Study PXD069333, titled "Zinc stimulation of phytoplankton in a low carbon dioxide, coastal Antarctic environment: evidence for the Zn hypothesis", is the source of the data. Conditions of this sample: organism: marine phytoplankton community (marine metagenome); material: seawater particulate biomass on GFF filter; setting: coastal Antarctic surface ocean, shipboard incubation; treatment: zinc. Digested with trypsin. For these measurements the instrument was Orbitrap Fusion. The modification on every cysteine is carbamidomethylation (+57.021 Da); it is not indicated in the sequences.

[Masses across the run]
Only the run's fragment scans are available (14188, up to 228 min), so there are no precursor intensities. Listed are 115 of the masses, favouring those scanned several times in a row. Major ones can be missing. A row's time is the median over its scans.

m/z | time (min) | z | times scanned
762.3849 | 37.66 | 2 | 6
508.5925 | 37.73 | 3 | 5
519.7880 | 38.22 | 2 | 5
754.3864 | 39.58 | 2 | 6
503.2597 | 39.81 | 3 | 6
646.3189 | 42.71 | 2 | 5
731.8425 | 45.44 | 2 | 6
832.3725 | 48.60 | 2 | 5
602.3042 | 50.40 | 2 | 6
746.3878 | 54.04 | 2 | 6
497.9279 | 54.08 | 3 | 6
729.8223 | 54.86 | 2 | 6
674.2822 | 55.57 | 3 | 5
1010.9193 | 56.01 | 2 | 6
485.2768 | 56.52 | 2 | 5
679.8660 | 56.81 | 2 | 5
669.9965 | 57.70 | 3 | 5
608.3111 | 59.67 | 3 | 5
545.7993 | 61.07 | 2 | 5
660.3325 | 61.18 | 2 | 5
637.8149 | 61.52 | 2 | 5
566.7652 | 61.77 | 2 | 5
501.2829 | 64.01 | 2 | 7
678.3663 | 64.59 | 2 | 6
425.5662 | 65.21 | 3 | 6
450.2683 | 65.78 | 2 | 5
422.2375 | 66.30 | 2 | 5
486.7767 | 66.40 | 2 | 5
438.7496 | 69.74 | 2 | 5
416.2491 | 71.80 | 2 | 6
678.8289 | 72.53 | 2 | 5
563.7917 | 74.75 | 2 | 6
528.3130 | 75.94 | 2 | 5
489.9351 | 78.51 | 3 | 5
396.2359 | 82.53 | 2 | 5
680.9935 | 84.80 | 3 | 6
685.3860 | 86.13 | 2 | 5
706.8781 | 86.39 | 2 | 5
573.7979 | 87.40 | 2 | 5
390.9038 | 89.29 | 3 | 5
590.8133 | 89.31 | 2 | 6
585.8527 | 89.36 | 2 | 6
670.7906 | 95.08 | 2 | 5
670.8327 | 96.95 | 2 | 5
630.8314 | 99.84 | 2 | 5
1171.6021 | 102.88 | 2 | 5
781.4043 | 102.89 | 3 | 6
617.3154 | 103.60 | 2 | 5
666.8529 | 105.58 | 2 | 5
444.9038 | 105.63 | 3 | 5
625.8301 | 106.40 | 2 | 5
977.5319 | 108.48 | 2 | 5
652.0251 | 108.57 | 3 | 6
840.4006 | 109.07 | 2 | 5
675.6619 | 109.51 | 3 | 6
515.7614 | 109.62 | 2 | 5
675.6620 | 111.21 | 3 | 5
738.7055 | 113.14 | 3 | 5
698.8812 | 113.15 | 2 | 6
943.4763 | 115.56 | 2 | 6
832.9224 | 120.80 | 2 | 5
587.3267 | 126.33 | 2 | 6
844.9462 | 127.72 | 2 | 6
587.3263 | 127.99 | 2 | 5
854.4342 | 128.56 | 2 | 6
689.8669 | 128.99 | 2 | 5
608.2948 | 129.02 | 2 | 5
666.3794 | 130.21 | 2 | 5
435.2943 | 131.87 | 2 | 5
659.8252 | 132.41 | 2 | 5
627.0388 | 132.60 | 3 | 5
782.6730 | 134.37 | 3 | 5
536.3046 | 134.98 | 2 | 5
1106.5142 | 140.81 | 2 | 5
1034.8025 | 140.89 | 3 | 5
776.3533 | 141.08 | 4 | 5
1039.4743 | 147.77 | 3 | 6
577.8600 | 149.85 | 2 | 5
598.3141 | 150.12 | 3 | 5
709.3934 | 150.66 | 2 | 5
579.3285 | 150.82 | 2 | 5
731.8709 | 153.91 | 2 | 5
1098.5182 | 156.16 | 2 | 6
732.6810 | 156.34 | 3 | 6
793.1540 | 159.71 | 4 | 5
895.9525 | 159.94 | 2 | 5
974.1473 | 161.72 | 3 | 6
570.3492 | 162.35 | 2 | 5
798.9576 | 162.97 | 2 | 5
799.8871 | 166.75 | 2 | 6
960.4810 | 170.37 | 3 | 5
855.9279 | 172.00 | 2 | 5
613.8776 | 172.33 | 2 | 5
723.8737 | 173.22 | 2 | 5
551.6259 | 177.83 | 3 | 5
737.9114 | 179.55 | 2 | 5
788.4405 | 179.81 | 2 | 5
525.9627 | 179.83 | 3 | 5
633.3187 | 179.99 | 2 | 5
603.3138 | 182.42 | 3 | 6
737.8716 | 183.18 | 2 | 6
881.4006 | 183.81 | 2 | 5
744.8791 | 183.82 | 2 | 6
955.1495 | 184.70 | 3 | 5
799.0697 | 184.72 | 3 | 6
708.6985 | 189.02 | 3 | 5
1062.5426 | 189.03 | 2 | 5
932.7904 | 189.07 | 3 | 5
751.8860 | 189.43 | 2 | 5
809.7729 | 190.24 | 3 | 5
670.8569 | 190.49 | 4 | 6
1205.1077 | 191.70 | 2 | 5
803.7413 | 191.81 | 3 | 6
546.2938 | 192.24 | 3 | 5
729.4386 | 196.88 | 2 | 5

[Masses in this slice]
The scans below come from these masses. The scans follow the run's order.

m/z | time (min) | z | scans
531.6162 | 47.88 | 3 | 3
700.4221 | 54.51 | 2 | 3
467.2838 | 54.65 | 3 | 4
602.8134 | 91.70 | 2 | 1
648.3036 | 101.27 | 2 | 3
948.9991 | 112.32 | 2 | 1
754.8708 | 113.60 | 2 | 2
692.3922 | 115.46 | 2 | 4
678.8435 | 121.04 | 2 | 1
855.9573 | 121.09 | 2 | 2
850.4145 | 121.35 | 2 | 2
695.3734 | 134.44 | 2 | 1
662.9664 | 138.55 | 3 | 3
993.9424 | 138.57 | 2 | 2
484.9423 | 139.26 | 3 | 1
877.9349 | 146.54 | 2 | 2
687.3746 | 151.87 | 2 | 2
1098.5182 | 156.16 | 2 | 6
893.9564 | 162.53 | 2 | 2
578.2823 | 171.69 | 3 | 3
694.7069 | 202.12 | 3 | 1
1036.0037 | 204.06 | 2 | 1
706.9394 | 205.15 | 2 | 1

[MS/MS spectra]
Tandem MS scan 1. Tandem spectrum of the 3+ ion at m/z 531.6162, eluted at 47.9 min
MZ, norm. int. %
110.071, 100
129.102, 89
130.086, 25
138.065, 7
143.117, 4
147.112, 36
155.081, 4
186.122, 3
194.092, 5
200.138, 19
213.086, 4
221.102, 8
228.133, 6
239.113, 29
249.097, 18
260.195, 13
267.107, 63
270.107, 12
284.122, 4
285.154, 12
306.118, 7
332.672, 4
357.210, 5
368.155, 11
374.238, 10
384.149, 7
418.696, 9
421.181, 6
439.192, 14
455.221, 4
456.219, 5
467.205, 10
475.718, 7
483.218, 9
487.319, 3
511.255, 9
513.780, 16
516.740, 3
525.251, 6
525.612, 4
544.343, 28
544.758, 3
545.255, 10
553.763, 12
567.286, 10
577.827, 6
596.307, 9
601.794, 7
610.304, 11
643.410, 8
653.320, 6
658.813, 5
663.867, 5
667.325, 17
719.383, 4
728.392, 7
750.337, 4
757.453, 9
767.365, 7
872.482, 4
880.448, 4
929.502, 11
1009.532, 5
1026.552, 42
Top hit: HETAKPGDNVGLNIK
Certainty: almost certain
Matched peaks: 110.071 = immonium H, 129.102 = y1-18, 130.086 = y1-17, 147.112 = y1, 155.081 = PG internal, 200.138 = AK internal, 228.133 = LN internal, 239.113 = a2, 249.097 = b2-18, 260.195 = y2, 267.107 = b2, 270.107 = PGD internal, 285.154 = GLN internal, 332.672 = b6^2, 357.210 = y3-17, 368.155 = b3, 374.238 = y3, 384.149 = PGDN internal, 418.696 = b8^2, 421.181 = b4-18, 439.192 = b4, 467.205 = b9-17^2, 475.718 = b9^2, 483.218 = PGDNV internal, 487.319 = y4, 513.780 = y10^2, 516.740 = b10-17^2, 525.251 = b10^2, 525.612 = parent-18^3, 544.343 = y5, 544.758 = b11-18^2, 553.763 = b11^2, 567.286 = b5, 577.827 = y11^2, 601.794 = b12-17^2, 610.304 = b12^2, 643.410 = y6, 658.813 = b13-17^2, 663.867 = y13^2, 667.325 = b13^2, 719.383 = y14-18^2, 728.392 = y14^2, 757.453 = y7, 872.482 = y8, 929.502 = y9, 1009.532 = y10-17, 1026.552 = y10

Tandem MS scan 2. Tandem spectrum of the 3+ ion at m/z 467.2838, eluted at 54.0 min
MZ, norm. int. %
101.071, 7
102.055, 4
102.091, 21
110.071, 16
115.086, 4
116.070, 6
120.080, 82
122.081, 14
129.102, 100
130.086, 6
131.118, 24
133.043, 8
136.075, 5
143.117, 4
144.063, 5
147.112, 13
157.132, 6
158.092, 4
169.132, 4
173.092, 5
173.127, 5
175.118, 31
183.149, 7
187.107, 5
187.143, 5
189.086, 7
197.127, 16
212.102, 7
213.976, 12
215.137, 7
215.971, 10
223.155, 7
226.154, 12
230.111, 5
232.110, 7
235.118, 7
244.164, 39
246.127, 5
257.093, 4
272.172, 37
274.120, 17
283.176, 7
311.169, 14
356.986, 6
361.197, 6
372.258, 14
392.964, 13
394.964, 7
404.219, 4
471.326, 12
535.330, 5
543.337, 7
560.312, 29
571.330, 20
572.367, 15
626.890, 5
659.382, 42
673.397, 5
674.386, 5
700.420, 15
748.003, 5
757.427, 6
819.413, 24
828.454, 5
Top hit: FGRP[Oxidation]LLGATVKPK
Certainty: less likely
Close rivals: YGRPLLGATVKPK (less likely)
The evidence is split between these peptides.
Matched peaks (first sequence): 120.080 = immonium F, 129.102 = y1-18, 130.086 = y1-17, 147.112 = y1, 212.102 = GAT-18 internal, 226.154 = y2-18, 230.111 = GAT internal, 244.164 = y2, 361.197 = b3, 372.258 = y3, 471.326 = y4, 572.367 = y5, 626.890 = y12^2, 700.420 = b6, 757.427 = b7, 828.454 = b8

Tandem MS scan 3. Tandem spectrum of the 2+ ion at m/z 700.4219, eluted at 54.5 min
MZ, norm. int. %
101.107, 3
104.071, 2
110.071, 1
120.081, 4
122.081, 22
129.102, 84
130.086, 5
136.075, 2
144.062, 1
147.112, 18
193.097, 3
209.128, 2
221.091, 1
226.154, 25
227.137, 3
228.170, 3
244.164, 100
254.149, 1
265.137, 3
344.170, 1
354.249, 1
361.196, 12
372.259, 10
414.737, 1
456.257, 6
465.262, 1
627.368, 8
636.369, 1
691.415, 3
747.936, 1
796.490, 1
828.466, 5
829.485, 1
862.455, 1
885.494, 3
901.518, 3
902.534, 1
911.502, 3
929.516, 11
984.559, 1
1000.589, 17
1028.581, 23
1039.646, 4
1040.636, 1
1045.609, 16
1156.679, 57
Top hit: FGRP[Oxidation]LLGATVKPK
Certainty: more likely than not
Matched peaks: 101.107 = immonium K, 120.081 = immonium F, 129.102 = y1-18, 130.086 = y1-17, 147.112 = y1, 226.154 = y2-18, 227.137 = y2-17, 228.170 = VK internal, 244.164 = y2, 344.170 = b3-17, 354.249 = y3-18, 361.196 = b3, 372.259 = y3, 414.737 = b8^2, 456.257 = b9-18^2, 465.262 = b9^2, 627.368 = b12^2, 691.415 = parent-18^2, 796.490 = y8-17, 828.466 = b8, 901.518 = a9, 911.502 = b9-18, 929.516 = b9, 1000.589 = a10, 1028.581 = b10, 1039.646 = y10, 1156.679 = b11

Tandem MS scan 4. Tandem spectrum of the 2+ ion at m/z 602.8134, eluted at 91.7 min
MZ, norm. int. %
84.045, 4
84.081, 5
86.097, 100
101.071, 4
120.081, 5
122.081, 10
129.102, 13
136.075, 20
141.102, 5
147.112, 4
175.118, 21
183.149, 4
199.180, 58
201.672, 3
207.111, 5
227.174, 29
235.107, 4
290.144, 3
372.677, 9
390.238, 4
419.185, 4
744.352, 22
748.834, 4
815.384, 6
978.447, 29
Top hit: LIYAPIDEDR
Certainty: almost certain
Matched peaks: 84.045 = immonium E-18, 86.097 = immonium L/I, 136.075 = immonium Y, 175.118 = y1, 199.180 = a2, 207.111 = YA-28 internal, 227.174 = b2, 235.107 = YA internal, 290.144 = y2, 372.677 = y6^2, 390.238 = b3, 419.185 = y3, 744.352 = y6, 815.384 = y7, 978.447 = y8

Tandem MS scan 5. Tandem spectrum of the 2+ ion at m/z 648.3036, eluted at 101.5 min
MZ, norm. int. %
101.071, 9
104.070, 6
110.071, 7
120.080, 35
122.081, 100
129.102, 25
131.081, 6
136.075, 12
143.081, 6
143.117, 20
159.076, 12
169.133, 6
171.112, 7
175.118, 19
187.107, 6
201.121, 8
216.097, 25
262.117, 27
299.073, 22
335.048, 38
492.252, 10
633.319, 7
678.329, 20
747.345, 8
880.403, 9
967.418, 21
Top hit: SAGISSDWPYGR
Certainty: almost certain
Matched peaks: 131.081 = a2, 136.075 = immonium Y, 159.076 = b2, 175.118 = y1, 216.097 = b3, 492.252 = y4, 678.329 = y5, 880.403 = y7, 967.418 = y8

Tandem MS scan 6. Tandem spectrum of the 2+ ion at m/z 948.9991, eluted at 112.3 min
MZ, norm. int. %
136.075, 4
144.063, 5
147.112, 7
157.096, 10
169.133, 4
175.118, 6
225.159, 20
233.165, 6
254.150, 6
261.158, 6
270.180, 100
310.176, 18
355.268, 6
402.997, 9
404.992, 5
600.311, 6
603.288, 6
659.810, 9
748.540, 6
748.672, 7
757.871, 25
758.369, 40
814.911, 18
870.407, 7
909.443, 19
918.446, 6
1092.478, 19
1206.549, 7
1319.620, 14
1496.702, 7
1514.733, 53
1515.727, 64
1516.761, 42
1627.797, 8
Top hit: no peptide assigned

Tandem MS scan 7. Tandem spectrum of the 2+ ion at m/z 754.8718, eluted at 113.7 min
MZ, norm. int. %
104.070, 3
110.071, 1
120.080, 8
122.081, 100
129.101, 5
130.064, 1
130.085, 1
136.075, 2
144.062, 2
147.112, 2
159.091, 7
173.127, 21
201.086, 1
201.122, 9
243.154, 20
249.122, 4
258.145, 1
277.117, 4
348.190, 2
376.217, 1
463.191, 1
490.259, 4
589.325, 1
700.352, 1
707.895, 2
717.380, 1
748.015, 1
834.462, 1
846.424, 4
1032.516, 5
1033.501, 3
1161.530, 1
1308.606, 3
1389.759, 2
Top hit: TVFEWEQVNTQK
Certainty: almost certain
Matched peaks: 120.080 = immonium F, 129.101 = y1-18, 130.085 = y1-17, 147.112 = y1, 159.091 = immonium W, 173.127 = a2, 201.122 = b2, 258.145 = y2-17, 348.190 = b3, 376.217 = y3, 490.259 = y4, 589.325 = y5, 700.352 = y6-17, 717.380 = y6, 846.424 = y7, 1032.516 = y8, 1161.530 = y9, 1308.606 = y10

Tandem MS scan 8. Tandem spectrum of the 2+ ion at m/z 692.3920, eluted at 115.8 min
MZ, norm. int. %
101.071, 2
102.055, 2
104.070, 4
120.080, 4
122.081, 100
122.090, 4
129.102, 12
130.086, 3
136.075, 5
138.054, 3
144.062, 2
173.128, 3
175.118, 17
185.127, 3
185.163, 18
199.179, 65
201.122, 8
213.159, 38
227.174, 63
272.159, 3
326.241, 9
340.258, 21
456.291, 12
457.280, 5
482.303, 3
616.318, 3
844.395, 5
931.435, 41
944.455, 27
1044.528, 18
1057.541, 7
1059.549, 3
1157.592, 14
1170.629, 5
Top hit: LILISNNCPALR
Certainty: almost certain
Matched peaks: 173.128 = IS-28 internal, 175.118 = y1, 185.127 = AL internal, 199.179 = a2, 201.122 = IS internal, 227.174 = b2, 340.258 = b3, 456.291 = y4, 616.318 = y5, 844.395 = y7, 931.435 = y8, 1044.528 = y9, 1157.592 = y10

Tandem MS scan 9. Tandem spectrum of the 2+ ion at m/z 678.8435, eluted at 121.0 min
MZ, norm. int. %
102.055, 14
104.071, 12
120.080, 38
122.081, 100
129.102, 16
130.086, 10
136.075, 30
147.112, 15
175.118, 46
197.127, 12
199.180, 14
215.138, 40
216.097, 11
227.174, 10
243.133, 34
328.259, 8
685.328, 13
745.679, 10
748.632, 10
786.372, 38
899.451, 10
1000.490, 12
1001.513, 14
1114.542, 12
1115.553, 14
Top hit: LENTLTYAFER
Certainty: almost certain
Matched peaks: 102.055 = immonium E, 120.080 = immonium F, 136.075 = immonium Y, 175.118 = y1, 215.138 = a2, 216.097 = NT internal, 243.133 = b2, 685.328 = y5, 786.372 = y6, 899.451 = y7, 1000.490 = y8, 1114.542 = y9, 1115.553 = y9 M+1

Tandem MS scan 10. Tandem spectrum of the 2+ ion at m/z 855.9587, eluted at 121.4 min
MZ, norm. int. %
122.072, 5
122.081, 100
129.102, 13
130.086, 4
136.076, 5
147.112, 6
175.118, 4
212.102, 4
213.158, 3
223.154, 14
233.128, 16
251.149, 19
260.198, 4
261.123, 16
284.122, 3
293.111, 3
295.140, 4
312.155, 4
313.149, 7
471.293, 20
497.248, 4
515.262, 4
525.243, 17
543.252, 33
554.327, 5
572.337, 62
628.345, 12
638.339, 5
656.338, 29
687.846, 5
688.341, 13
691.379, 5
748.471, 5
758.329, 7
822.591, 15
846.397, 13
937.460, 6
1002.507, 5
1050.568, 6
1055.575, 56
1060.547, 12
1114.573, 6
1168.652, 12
Top hit: EYLHLPADTVPNTLK
Certainty: highly likely
Matched peaks: 129.102 = y1-18, 130.086 = y1-17, 136.076 = immonium Y, 147.112 = y1, 212.102 = PN internal, 223.154 = LH-28 internal, 251.149 = LH internal, 260.198 = y2, 284.122 = PAD internal, 293.111 = b2, 295.140 = PNT-18 internal, 313.149 = PNT internal, 515.262 = a4, 525.243 = b4-18, 543.252 = b4, 554.327 = y5-18, 572.337 = y5, 628.345 = a5, 656.338 = b5, 1055.575 = y10, 1168.652 = y11

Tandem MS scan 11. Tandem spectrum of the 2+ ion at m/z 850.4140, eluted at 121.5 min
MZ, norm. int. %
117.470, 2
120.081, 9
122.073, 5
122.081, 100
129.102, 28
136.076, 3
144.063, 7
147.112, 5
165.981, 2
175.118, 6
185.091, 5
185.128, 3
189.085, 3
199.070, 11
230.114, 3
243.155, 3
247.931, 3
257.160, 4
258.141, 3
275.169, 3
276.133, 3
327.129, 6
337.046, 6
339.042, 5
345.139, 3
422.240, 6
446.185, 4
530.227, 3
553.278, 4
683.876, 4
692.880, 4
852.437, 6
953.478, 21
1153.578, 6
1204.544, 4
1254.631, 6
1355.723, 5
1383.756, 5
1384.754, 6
Top hit: DTQTTTVTGIEMFQK
Certainty: almost certain
Matched peaks: 120.081 = immonium F, 129.102 = y1-18, 147.112 = y1, 189.085 = a2, 199.070 = b2-18, 257.160 = y2-18, 258.141 = y2-17, 275.169 = y2, 327.129 = b3-18, 345.139 = b3, 422.240 = y3, 446.185 = b4, 553.278 = y4, 852.437 = y7, 953.478 = y8, 1153.578 = y10, 1254.631 = y11

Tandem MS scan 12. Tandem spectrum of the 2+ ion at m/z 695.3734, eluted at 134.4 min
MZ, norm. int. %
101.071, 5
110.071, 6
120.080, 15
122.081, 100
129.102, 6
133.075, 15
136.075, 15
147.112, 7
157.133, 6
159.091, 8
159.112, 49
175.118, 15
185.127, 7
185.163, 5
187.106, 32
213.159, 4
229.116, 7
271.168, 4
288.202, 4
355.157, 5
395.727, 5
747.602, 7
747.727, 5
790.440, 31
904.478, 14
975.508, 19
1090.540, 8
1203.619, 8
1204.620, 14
Top hit: SVLDANP[Oxidation]ELFIR
Certainty: more likely than not
Matched peaks: 120.080 = immonium F, 159.112 = a2, 175.118 = y1, 185.163 = VL-28 internal, 187.106 = b2, 213.159 = VL internal, 229.116 = LD internal, 288.202 = y2, 395.727 = y6^2, 790.440 = y6, 904.478 = y7, 975.508 = y8, 1090.540 = y9, 1203.619 = y10

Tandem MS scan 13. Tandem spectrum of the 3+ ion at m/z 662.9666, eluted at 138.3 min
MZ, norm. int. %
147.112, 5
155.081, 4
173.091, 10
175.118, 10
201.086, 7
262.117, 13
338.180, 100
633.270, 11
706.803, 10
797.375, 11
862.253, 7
Top hit: EAFNLFDTDHSGSIDYR
Certainty: highly likely
Matched peaks: 173.091 = a2, 175.118 = y1, 201.086 = b2, 262.117 = FN internal, 338.180 = y2, 633.270 = y11^2, 706.803 = y12^2, 797.375 = y7

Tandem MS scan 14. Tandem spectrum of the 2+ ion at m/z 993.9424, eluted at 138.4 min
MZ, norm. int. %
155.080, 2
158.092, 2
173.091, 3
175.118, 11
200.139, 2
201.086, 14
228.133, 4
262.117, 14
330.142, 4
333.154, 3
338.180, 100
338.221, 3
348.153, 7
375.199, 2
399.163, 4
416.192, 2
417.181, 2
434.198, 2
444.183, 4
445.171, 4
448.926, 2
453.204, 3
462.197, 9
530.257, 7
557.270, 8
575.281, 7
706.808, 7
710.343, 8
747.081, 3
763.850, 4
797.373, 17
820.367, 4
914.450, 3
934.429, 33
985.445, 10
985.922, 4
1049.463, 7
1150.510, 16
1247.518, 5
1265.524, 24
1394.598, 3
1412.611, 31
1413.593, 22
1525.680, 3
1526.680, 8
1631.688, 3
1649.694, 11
The same neutral mass as scan 13, in a different charge state and at about the same time. Recurring here: scan 13's b2, y1, y2, y7 and y12^2.
Top hit: EAFNLFDTDHSGSIDYR
Certainty: almost certain
Matched peaks: 158.092 = y1-17, 173.091 = a2, 175.118 = y1, 200.139 = NL-28 internal, 201.086 = b2, 228.133 = NL internal, 262.117 = FN internal, 330.142 = b3-18, 333.154 = AFN internal, 338.180 = y2, 348.153 = b3, 375.199 = FNL internal, 434.198 = a4, 444.183 = b4-18, 445.171 = b4-17, 453.204 = y3, 462.197 = b4, 557.270 = b5-18, 575.281 = b5, 706.808 = y12^2, 710.343 = y6, 797.373 = y7, 820.367 = y14^2, 934.429 = y8, 1049.463 = y9, 1150.510 = y10, 1247.518 = y11-18, 1265.524 = y11, 1394.598 = y12-18, 1412.611 = y12, 1525.680 = y13, 1631.688 = b15-18, 1649.694 = b15

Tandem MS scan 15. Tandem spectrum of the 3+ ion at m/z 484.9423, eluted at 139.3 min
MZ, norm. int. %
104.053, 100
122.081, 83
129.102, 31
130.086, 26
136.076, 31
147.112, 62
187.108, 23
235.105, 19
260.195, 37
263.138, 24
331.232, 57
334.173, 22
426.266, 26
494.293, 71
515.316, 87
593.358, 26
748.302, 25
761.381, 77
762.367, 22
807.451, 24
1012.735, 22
Top hit: KTVTAMDIVYALK
Certainty: highly likely
Matched peaks: 104.053 = immonium M, 129.102 = y1-18, 130.086 = y1-17, 136.076 = immonium Y, 147.112 = y1, 235.105 = YA internal, 260.195 = y2, 263.138 = VY internal, 331.232 = y3, 334.173 = VYA internal, 494.293 = y4, 593.358 = y5

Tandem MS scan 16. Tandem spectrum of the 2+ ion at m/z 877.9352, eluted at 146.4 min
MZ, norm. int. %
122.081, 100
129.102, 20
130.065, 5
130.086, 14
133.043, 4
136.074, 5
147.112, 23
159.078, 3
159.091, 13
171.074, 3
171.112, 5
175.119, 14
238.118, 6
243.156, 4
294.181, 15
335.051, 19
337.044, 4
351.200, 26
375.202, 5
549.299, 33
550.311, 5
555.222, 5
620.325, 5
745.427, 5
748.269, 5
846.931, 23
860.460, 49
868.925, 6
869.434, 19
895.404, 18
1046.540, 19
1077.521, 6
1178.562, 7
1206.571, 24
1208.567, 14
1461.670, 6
Top hit: RTIQFVDWCPTGFK
Certainty: highly likely
Matched peaks: 129.102 = y1-18, 130.086 = y1-17, 133.043 = immonium C(cam), 147.112 = y1, 159.091 = immonium W, 294.181 = y2, 351.200 = y3, 375.202 = QFV internal, 549.299 = y5, 745.427 = b6, 860.460 = b7, 868.925 = parent-18^2, 869.434 = parent-17^2, 895.404 = y7, 1046.540 = b8, 1206.571 = b9, 1461.670 = b12

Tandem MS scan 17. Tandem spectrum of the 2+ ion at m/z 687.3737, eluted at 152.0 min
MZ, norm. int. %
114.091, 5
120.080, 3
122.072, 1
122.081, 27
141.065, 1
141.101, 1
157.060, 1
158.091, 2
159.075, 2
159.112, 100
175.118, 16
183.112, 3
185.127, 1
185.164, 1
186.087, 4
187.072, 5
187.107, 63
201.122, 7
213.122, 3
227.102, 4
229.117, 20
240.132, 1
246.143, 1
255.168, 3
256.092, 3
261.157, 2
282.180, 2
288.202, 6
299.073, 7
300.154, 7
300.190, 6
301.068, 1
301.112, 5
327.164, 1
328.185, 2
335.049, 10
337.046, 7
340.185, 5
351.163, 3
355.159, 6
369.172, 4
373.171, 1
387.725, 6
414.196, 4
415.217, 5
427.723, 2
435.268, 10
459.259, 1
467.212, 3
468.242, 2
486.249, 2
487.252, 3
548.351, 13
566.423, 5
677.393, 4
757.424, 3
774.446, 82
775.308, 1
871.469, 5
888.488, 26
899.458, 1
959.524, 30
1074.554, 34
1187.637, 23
Top hit: SVLDANPELFIR
Certainty: almost certain
Matched peaks: 120.080 = immonium F, 158.091 = y1-17, 159.075 = DA-28 internal, 159.112 = a2, 175.118 = y1, 186.087 = AN internal, 187.072 = DA internal, 187.107 = b2, 201.122 = LD-28 internal, 227.102 = PE internal, 229.117 = LD internal, 261.157 = LF internal, 282.180 = b3-18, 288.202 = y2, 300.154 = LDA internal, 300.190 = b3, 301.112 = DAN internal, 328.185 = VLD internal, 340.185 = PEL internal, 387.725 = y6^2, 414.196 = LDAN internal, 415.217 = b4, 435.268 = y3, 468.242 = b5-18, 486.249 = b5, 487.252 = PELF internal, 548.351 = y4, 677.393 = y5, 757.424 = y6-17, 774.446 = y6, 871.469 = y7-17, 888.488 = y7, 959.524 = y8, 1074.554 = y9, 1187.637 = y10

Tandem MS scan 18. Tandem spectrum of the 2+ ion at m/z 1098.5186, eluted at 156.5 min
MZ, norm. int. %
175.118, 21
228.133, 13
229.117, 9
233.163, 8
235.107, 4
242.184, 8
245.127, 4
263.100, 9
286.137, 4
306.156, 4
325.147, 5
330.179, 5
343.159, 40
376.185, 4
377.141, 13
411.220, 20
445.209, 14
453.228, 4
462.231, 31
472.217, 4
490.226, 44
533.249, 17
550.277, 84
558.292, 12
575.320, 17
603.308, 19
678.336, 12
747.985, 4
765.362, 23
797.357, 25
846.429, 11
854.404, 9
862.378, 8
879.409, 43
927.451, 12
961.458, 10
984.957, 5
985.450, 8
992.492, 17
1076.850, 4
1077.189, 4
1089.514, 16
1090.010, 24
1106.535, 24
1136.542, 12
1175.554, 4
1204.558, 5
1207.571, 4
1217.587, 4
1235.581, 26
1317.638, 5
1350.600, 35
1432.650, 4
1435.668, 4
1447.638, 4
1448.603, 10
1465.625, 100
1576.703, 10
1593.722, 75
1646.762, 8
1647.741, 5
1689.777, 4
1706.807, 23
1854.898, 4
Top hit: GGLDFLKDDENINSQPFMR
Certainty: almost certain
Matched peaks: 175.118 = y1, 228.133 = b3, 229.117 = LD internal, 235.107 = DF-28 internal, 242.184 = LK internal, 245.127 = PF internal, 263.100 = DF internal, 286.137 = GLD internal, 306.156 = y2, 325.147 = b4-18, 343.159 = b4, 376.185 = LDF internal, 453.228 = y3, 462.231 = a5, 472.217 = b5-18, 490.226 = b5, 533.249 = y4-17, 550.277 = y4, 575.320 = a6, 603.308 = b6, 678.336 = y5, 765.362 = y6, 797.357 = y13^2, 846.429 = b8, 862.378 = y7-17, 879.409 = y7, 927.451 = y15^2, 961.458 = b9, 984.957 = y16^2, 985.450 = y16^2 M+1, 992.492 = y8, 1089.514 = parent-18^2, 1090.010 = parent-17^2, 1106.535 = y9, 1235.581 = y10, 1317.638 = b12, 1350.600 = y11, 1448.603 = y12-17, 1465.625 = y12, 1576.703 = y13-17, 1593.722 = y13, 1646.762 = b15, 1689.777 = y14-17, 1706.807 = y14

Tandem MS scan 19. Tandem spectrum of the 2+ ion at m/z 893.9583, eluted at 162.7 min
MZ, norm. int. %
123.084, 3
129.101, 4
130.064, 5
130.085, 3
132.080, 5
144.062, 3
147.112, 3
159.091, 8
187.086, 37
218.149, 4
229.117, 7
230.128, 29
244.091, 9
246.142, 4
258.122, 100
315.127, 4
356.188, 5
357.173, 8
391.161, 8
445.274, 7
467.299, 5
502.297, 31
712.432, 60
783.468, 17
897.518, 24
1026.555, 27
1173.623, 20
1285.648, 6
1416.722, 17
Top hit: AWIDQFENAPIGGGLAK
Certainty: almost certain
Matched peaks: 129.101 = y1-18, 130.085 = y1-17, 147.112 = y1, 159.091 = immonium W, 218.149 = y2, 229.117 = ID internal, 230.128 = a2, 244.091 = DQ internal, 258.122 = b2, 315.127 = ENA internal, 357.173 = IDQ internal, 391.161 = DQF internal, 445.274 = y5, 502.297 = y6, 712.432 = y8, 783.468 = y9, 897.518 = y10, 1026.555 = y11, 1173.623 = y12

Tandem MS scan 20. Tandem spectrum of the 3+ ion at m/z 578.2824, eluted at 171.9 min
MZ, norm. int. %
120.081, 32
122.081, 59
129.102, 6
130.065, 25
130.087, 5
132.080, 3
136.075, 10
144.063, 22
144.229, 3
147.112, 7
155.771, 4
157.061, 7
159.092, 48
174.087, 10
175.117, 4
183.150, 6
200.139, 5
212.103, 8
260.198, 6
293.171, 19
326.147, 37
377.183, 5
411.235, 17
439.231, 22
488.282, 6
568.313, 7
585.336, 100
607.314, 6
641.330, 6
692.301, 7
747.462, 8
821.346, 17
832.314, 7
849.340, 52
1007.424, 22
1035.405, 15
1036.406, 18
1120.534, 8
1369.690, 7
Top hit: NSSYFVEWIPNNIK and a sodium ion in place of a proton (+21.982 Da), position not fixed by the fragments
Certainty: highly likely
Matched peaks: 120.081 = immonium F, 129.102 = y1-18, 130.087 = y1-17, 136.075 = immonium Y, 147.112 = y1, 159.092 = immonium W, 174.087 = a2, 212.103 = PN internal, 260.198 = y2, 293.171 = y5^2, 326.147 = PNN internal, 439.231 = IPNN internal, 488.282 = y4, 568.313 = y5-17, 585.336 = y5, 641.330 = y10^2, 821.346 = a7, 832.314 = b7-17, 849.340 = b7, 1007.424 = a8, 1035.405 = b8, 1036.406 = b8 M+1

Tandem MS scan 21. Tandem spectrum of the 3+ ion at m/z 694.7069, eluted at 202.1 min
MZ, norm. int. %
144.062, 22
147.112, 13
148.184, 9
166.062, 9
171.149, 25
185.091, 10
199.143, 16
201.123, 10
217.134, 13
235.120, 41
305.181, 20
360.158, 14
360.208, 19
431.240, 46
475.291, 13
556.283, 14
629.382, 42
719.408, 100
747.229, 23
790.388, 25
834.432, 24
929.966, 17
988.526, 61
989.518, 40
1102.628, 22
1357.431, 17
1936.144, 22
Top hit: VVPHPVPFDLFDPFGLSAK
Certainty: almost certain
Matched peaks: 147.112 = y1, 171.149 = a2, 199.143 = b2, 201.123 = y2-17, 217.134 = b4^2, 235.120 = PH internal, 305.181 = y3, 360.158 = PFD internal, 360.208 = y7^2, 431.240 = VPHP internal, 475.291 = y5, 629.382 = b6, 719.408 = y7, 834.432 = y8, 988.526 = b9

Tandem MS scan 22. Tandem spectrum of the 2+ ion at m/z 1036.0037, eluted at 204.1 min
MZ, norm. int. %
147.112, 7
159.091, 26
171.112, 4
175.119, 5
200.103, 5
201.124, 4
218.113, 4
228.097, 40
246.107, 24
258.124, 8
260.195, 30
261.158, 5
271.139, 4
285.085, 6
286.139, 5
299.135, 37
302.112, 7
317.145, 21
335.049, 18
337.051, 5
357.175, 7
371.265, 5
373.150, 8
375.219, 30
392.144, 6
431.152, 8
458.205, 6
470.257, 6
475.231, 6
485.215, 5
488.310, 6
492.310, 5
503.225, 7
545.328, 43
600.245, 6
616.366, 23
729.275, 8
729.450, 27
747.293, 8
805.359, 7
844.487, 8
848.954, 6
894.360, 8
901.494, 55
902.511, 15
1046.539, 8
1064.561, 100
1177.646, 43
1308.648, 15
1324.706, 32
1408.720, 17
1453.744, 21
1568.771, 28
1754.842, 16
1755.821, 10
Top hit: SGTAWDEFIYGDLAGLDLK
Certainty: almost certain
Matched peaks: 147.112 = y1, 159.091 = immonium W, 171.112 = GL internal, 218.113 = a3, 228.097 = b3-18, 246.107 = b3, 258.124 = AW internal, 260.195 = y2, 261.158 = FI internal, 286.139 = GDL internal, 299.135 = b4-18, 302.112 = WD internal, 317.145 = b4, 357.175 = GDLA internal, 373.150 = AWD internal, 375.219 = y3, 392.144 = DEF internal, 431.152 = WDE internal, 475.231 = a5, 485.215 = b5-18, 488.310 = y4, 503.225 = b5, 545.328 = y5, 600.245 = b6-18, 616.366 = y6, 729.275 = b7-18, 729.450 = y7, 747.293 = b7, 844.487 = y8, 894.360 = b8, 901.494 = y9, 1046.539 = y10-18, 1064.561 = y10, 1177.646 = y11, 1324.706 = y12, 1453.744 = y13, 1568.771 = y14, 1754.842 = y15

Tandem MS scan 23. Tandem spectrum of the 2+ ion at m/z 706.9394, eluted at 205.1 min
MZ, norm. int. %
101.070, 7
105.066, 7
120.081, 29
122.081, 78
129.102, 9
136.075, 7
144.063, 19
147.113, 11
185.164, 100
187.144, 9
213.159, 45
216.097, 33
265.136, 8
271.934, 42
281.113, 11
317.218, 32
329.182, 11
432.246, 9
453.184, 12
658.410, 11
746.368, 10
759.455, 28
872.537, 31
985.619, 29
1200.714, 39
Top hit: IVSQLLTLLDGLK
Certainty: almost certain
Matched peaks: 101.070 = immonium Q, 129.102 = y1-18, 147.113 = y1, 185.164 = a2, 213.159 = b2, 216.097 = SQ internal, 317.218 = y3, 329.182 = SQL internal, 432.246 = y4, 658.410 = y6, 759.455 = y7, 872.537 = y8, 985.619 = y9, 1200.714 = y11

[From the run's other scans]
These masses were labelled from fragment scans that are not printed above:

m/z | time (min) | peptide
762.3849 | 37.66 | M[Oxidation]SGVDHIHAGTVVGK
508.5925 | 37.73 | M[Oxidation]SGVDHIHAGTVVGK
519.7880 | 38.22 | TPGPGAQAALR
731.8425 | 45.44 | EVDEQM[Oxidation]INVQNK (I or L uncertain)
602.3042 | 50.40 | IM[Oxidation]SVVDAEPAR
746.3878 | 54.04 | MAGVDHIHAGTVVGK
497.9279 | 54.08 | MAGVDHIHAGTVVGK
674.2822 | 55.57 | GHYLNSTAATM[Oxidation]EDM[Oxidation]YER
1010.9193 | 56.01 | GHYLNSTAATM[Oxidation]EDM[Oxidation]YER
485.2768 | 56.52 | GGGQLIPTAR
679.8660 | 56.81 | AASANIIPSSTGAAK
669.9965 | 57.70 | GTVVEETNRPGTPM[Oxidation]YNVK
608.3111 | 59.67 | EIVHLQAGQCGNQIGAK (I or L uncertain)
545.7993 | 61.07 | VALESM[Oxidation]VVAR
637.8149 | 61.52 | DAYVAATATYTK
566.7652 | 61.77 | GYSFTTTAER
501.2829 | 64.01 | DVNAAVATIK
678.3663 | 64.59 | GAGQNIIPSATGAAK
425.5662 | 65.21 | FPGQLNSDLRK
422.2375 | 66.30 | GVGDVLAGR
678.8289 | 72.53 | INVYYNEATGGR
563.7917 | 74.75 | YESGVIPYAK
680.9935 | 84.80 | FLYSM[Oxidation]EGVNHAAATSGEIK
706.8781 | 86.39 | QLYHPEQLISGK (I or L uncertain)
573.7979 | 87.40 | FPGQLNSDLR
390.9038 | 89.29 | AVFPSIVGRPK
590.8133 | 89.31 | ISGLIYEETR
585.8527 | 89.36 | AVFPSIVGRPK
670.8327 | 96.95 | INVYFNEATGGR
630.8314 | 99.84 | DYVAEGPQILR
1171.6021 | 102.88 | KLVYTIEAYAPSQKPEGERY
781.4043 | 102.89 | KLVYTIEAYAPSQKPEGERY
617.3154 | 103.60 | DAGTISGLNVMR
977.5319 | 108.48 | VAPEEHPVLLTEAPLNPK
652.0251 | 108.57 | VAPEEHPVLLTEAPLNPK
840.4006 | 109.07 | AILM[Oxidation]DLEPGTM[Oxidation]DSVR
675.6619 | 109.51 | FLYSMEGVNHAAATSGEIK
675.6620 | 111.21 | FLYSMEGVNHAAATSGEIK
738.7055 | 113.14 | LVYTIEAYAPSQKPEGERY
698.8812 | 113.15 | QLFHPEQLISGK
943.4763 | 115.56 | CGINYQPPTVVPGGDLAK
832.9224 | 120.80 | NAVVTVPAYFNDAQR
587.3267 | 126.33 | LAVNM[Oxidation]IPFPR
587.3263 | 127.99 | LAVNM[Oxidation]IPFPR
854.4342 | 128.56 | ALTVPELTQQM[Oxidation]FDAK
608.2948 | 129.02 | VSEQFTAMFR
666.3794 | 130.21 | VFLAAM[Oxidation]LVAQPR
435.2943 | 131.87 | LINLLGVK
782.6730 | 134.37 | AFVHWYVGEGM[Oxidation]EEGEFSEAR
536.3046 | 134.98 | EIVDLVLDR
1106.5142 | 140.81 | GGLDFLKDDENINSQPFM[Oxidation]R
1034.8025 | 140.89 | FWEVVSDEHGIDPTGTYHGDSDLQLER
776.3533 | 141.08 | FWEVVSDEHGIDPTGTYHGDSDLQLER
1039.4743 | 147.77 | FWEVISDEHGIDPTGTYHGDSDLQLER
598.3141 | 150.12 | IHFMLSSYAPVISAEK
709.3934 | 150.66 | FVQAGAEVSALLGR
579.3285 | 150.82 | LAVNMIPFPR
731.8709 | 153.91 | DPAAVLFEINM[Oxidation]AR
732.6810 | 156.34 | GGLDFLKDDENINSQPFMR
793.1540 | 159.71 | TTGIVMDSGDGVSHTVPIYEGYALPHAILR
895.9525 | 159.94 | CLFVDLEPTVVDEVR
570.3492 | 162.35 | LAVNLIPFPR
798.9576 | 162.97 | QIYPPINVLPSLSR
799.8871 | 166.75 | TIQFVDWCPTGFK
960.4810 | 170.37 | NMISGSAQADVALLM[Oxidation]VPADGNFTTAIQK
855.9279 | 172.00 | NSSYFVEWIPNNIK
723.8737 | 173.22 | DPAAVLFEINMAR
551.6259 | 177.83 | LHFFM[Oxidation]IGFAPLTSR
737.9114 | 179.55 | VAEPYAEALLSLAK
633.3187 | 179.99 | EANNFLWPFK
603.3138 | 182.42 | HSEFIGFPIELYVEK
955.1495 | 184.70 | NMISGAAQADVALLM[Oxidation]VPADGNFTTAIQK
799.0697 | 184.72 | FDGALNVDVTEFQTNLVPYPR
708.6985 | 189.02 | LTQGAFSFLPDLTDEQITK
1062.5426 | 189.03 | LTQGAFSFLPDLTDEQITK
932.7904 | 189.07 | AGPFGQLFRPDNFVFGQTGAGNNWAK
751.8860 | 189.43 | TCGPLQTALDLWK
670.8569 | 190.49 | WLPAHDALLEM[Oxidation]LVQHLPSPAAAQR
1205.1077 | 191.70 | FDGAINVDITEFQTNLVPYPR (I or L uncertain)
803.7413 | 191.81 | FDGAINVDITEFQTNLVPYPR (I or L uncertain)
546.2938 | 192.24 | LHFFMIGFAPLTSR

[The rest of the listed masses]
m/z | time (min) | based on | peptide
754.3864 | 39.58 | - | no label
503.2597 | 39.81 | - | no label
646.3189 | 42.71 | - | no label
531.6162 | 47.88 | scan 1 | HETAKPGDNVGLNIK
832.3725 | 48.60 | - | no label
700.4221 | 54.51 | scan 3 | FGRP[Oxidation]LLGATVKPK (uncertain)
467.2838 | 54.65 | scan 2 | FGRP[Oxidation]LLGATVKPK (only a guess)
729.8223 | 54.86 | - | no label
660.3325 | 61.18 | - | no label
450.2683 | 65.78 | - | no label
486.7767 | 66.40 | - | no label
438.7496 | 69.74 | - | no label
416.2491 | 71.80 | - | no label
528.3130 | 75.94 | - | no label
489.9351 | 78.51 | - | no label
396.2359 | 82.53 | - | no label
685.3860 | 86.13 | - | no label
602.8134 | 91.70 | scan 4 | LIYAPIDEDR
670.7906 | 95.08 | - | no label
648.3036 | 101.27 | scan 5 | SAGISSDWPYGR
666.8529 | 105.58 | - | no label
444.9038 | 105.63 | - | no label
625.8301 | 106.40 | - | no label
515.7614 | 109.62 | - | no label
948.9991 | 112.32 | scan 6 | no label
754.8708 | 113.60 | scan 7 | TVFEWEQVNTQK
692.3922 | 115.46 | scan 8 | LILISNNCPALR
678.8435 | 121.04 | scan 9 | LENTLTYAFER
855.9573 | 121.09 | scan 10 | EYLHLPADTVPNTLK
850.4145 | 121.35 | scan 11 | DTQTTTVTGIEMFQK
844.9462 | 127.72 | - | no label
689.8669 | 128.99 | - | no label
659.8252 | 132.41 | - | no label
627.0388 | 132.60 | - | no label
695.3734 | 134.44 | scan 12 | SVLDANP[Oxidation]ELFIR (uncertain)
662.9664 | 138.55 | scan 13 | EAFNLFDTDHSGSIDYR
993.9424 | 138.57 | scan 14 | EAFNLFDTDHSGSIDYR
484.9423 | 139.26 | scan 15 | KTVTAMDIVYALK
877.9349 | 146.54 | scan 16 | RTIQFVDWCPTGFK
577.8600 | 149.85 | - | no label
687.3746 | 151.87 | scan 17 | SVLDANPELFIR
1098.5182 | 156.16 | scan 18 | GGLDFLKDDENINSQPFMR
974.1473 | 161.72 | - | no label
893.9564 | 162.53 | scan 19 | AWIDQFENAPIGGGLAK
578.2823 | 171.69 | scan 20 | NSSYFVEWIPNNIK plus a sodium ion in place of a proton (+21.982 Da), site not determined
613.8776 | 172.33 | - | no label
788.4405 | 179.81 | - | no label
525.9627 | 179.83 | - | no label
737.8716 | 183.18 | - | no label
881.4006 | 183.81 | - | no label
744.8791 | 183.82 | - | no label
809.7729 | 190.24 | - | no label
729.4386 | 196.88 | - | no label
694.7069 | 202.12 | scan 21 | VVPHPVPFDLFDPFGLSAK
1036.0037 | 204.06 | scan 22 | SGTAWDEFIYGDLAGLDLK
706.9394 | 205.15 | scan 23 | IVSQLLTLLDGLK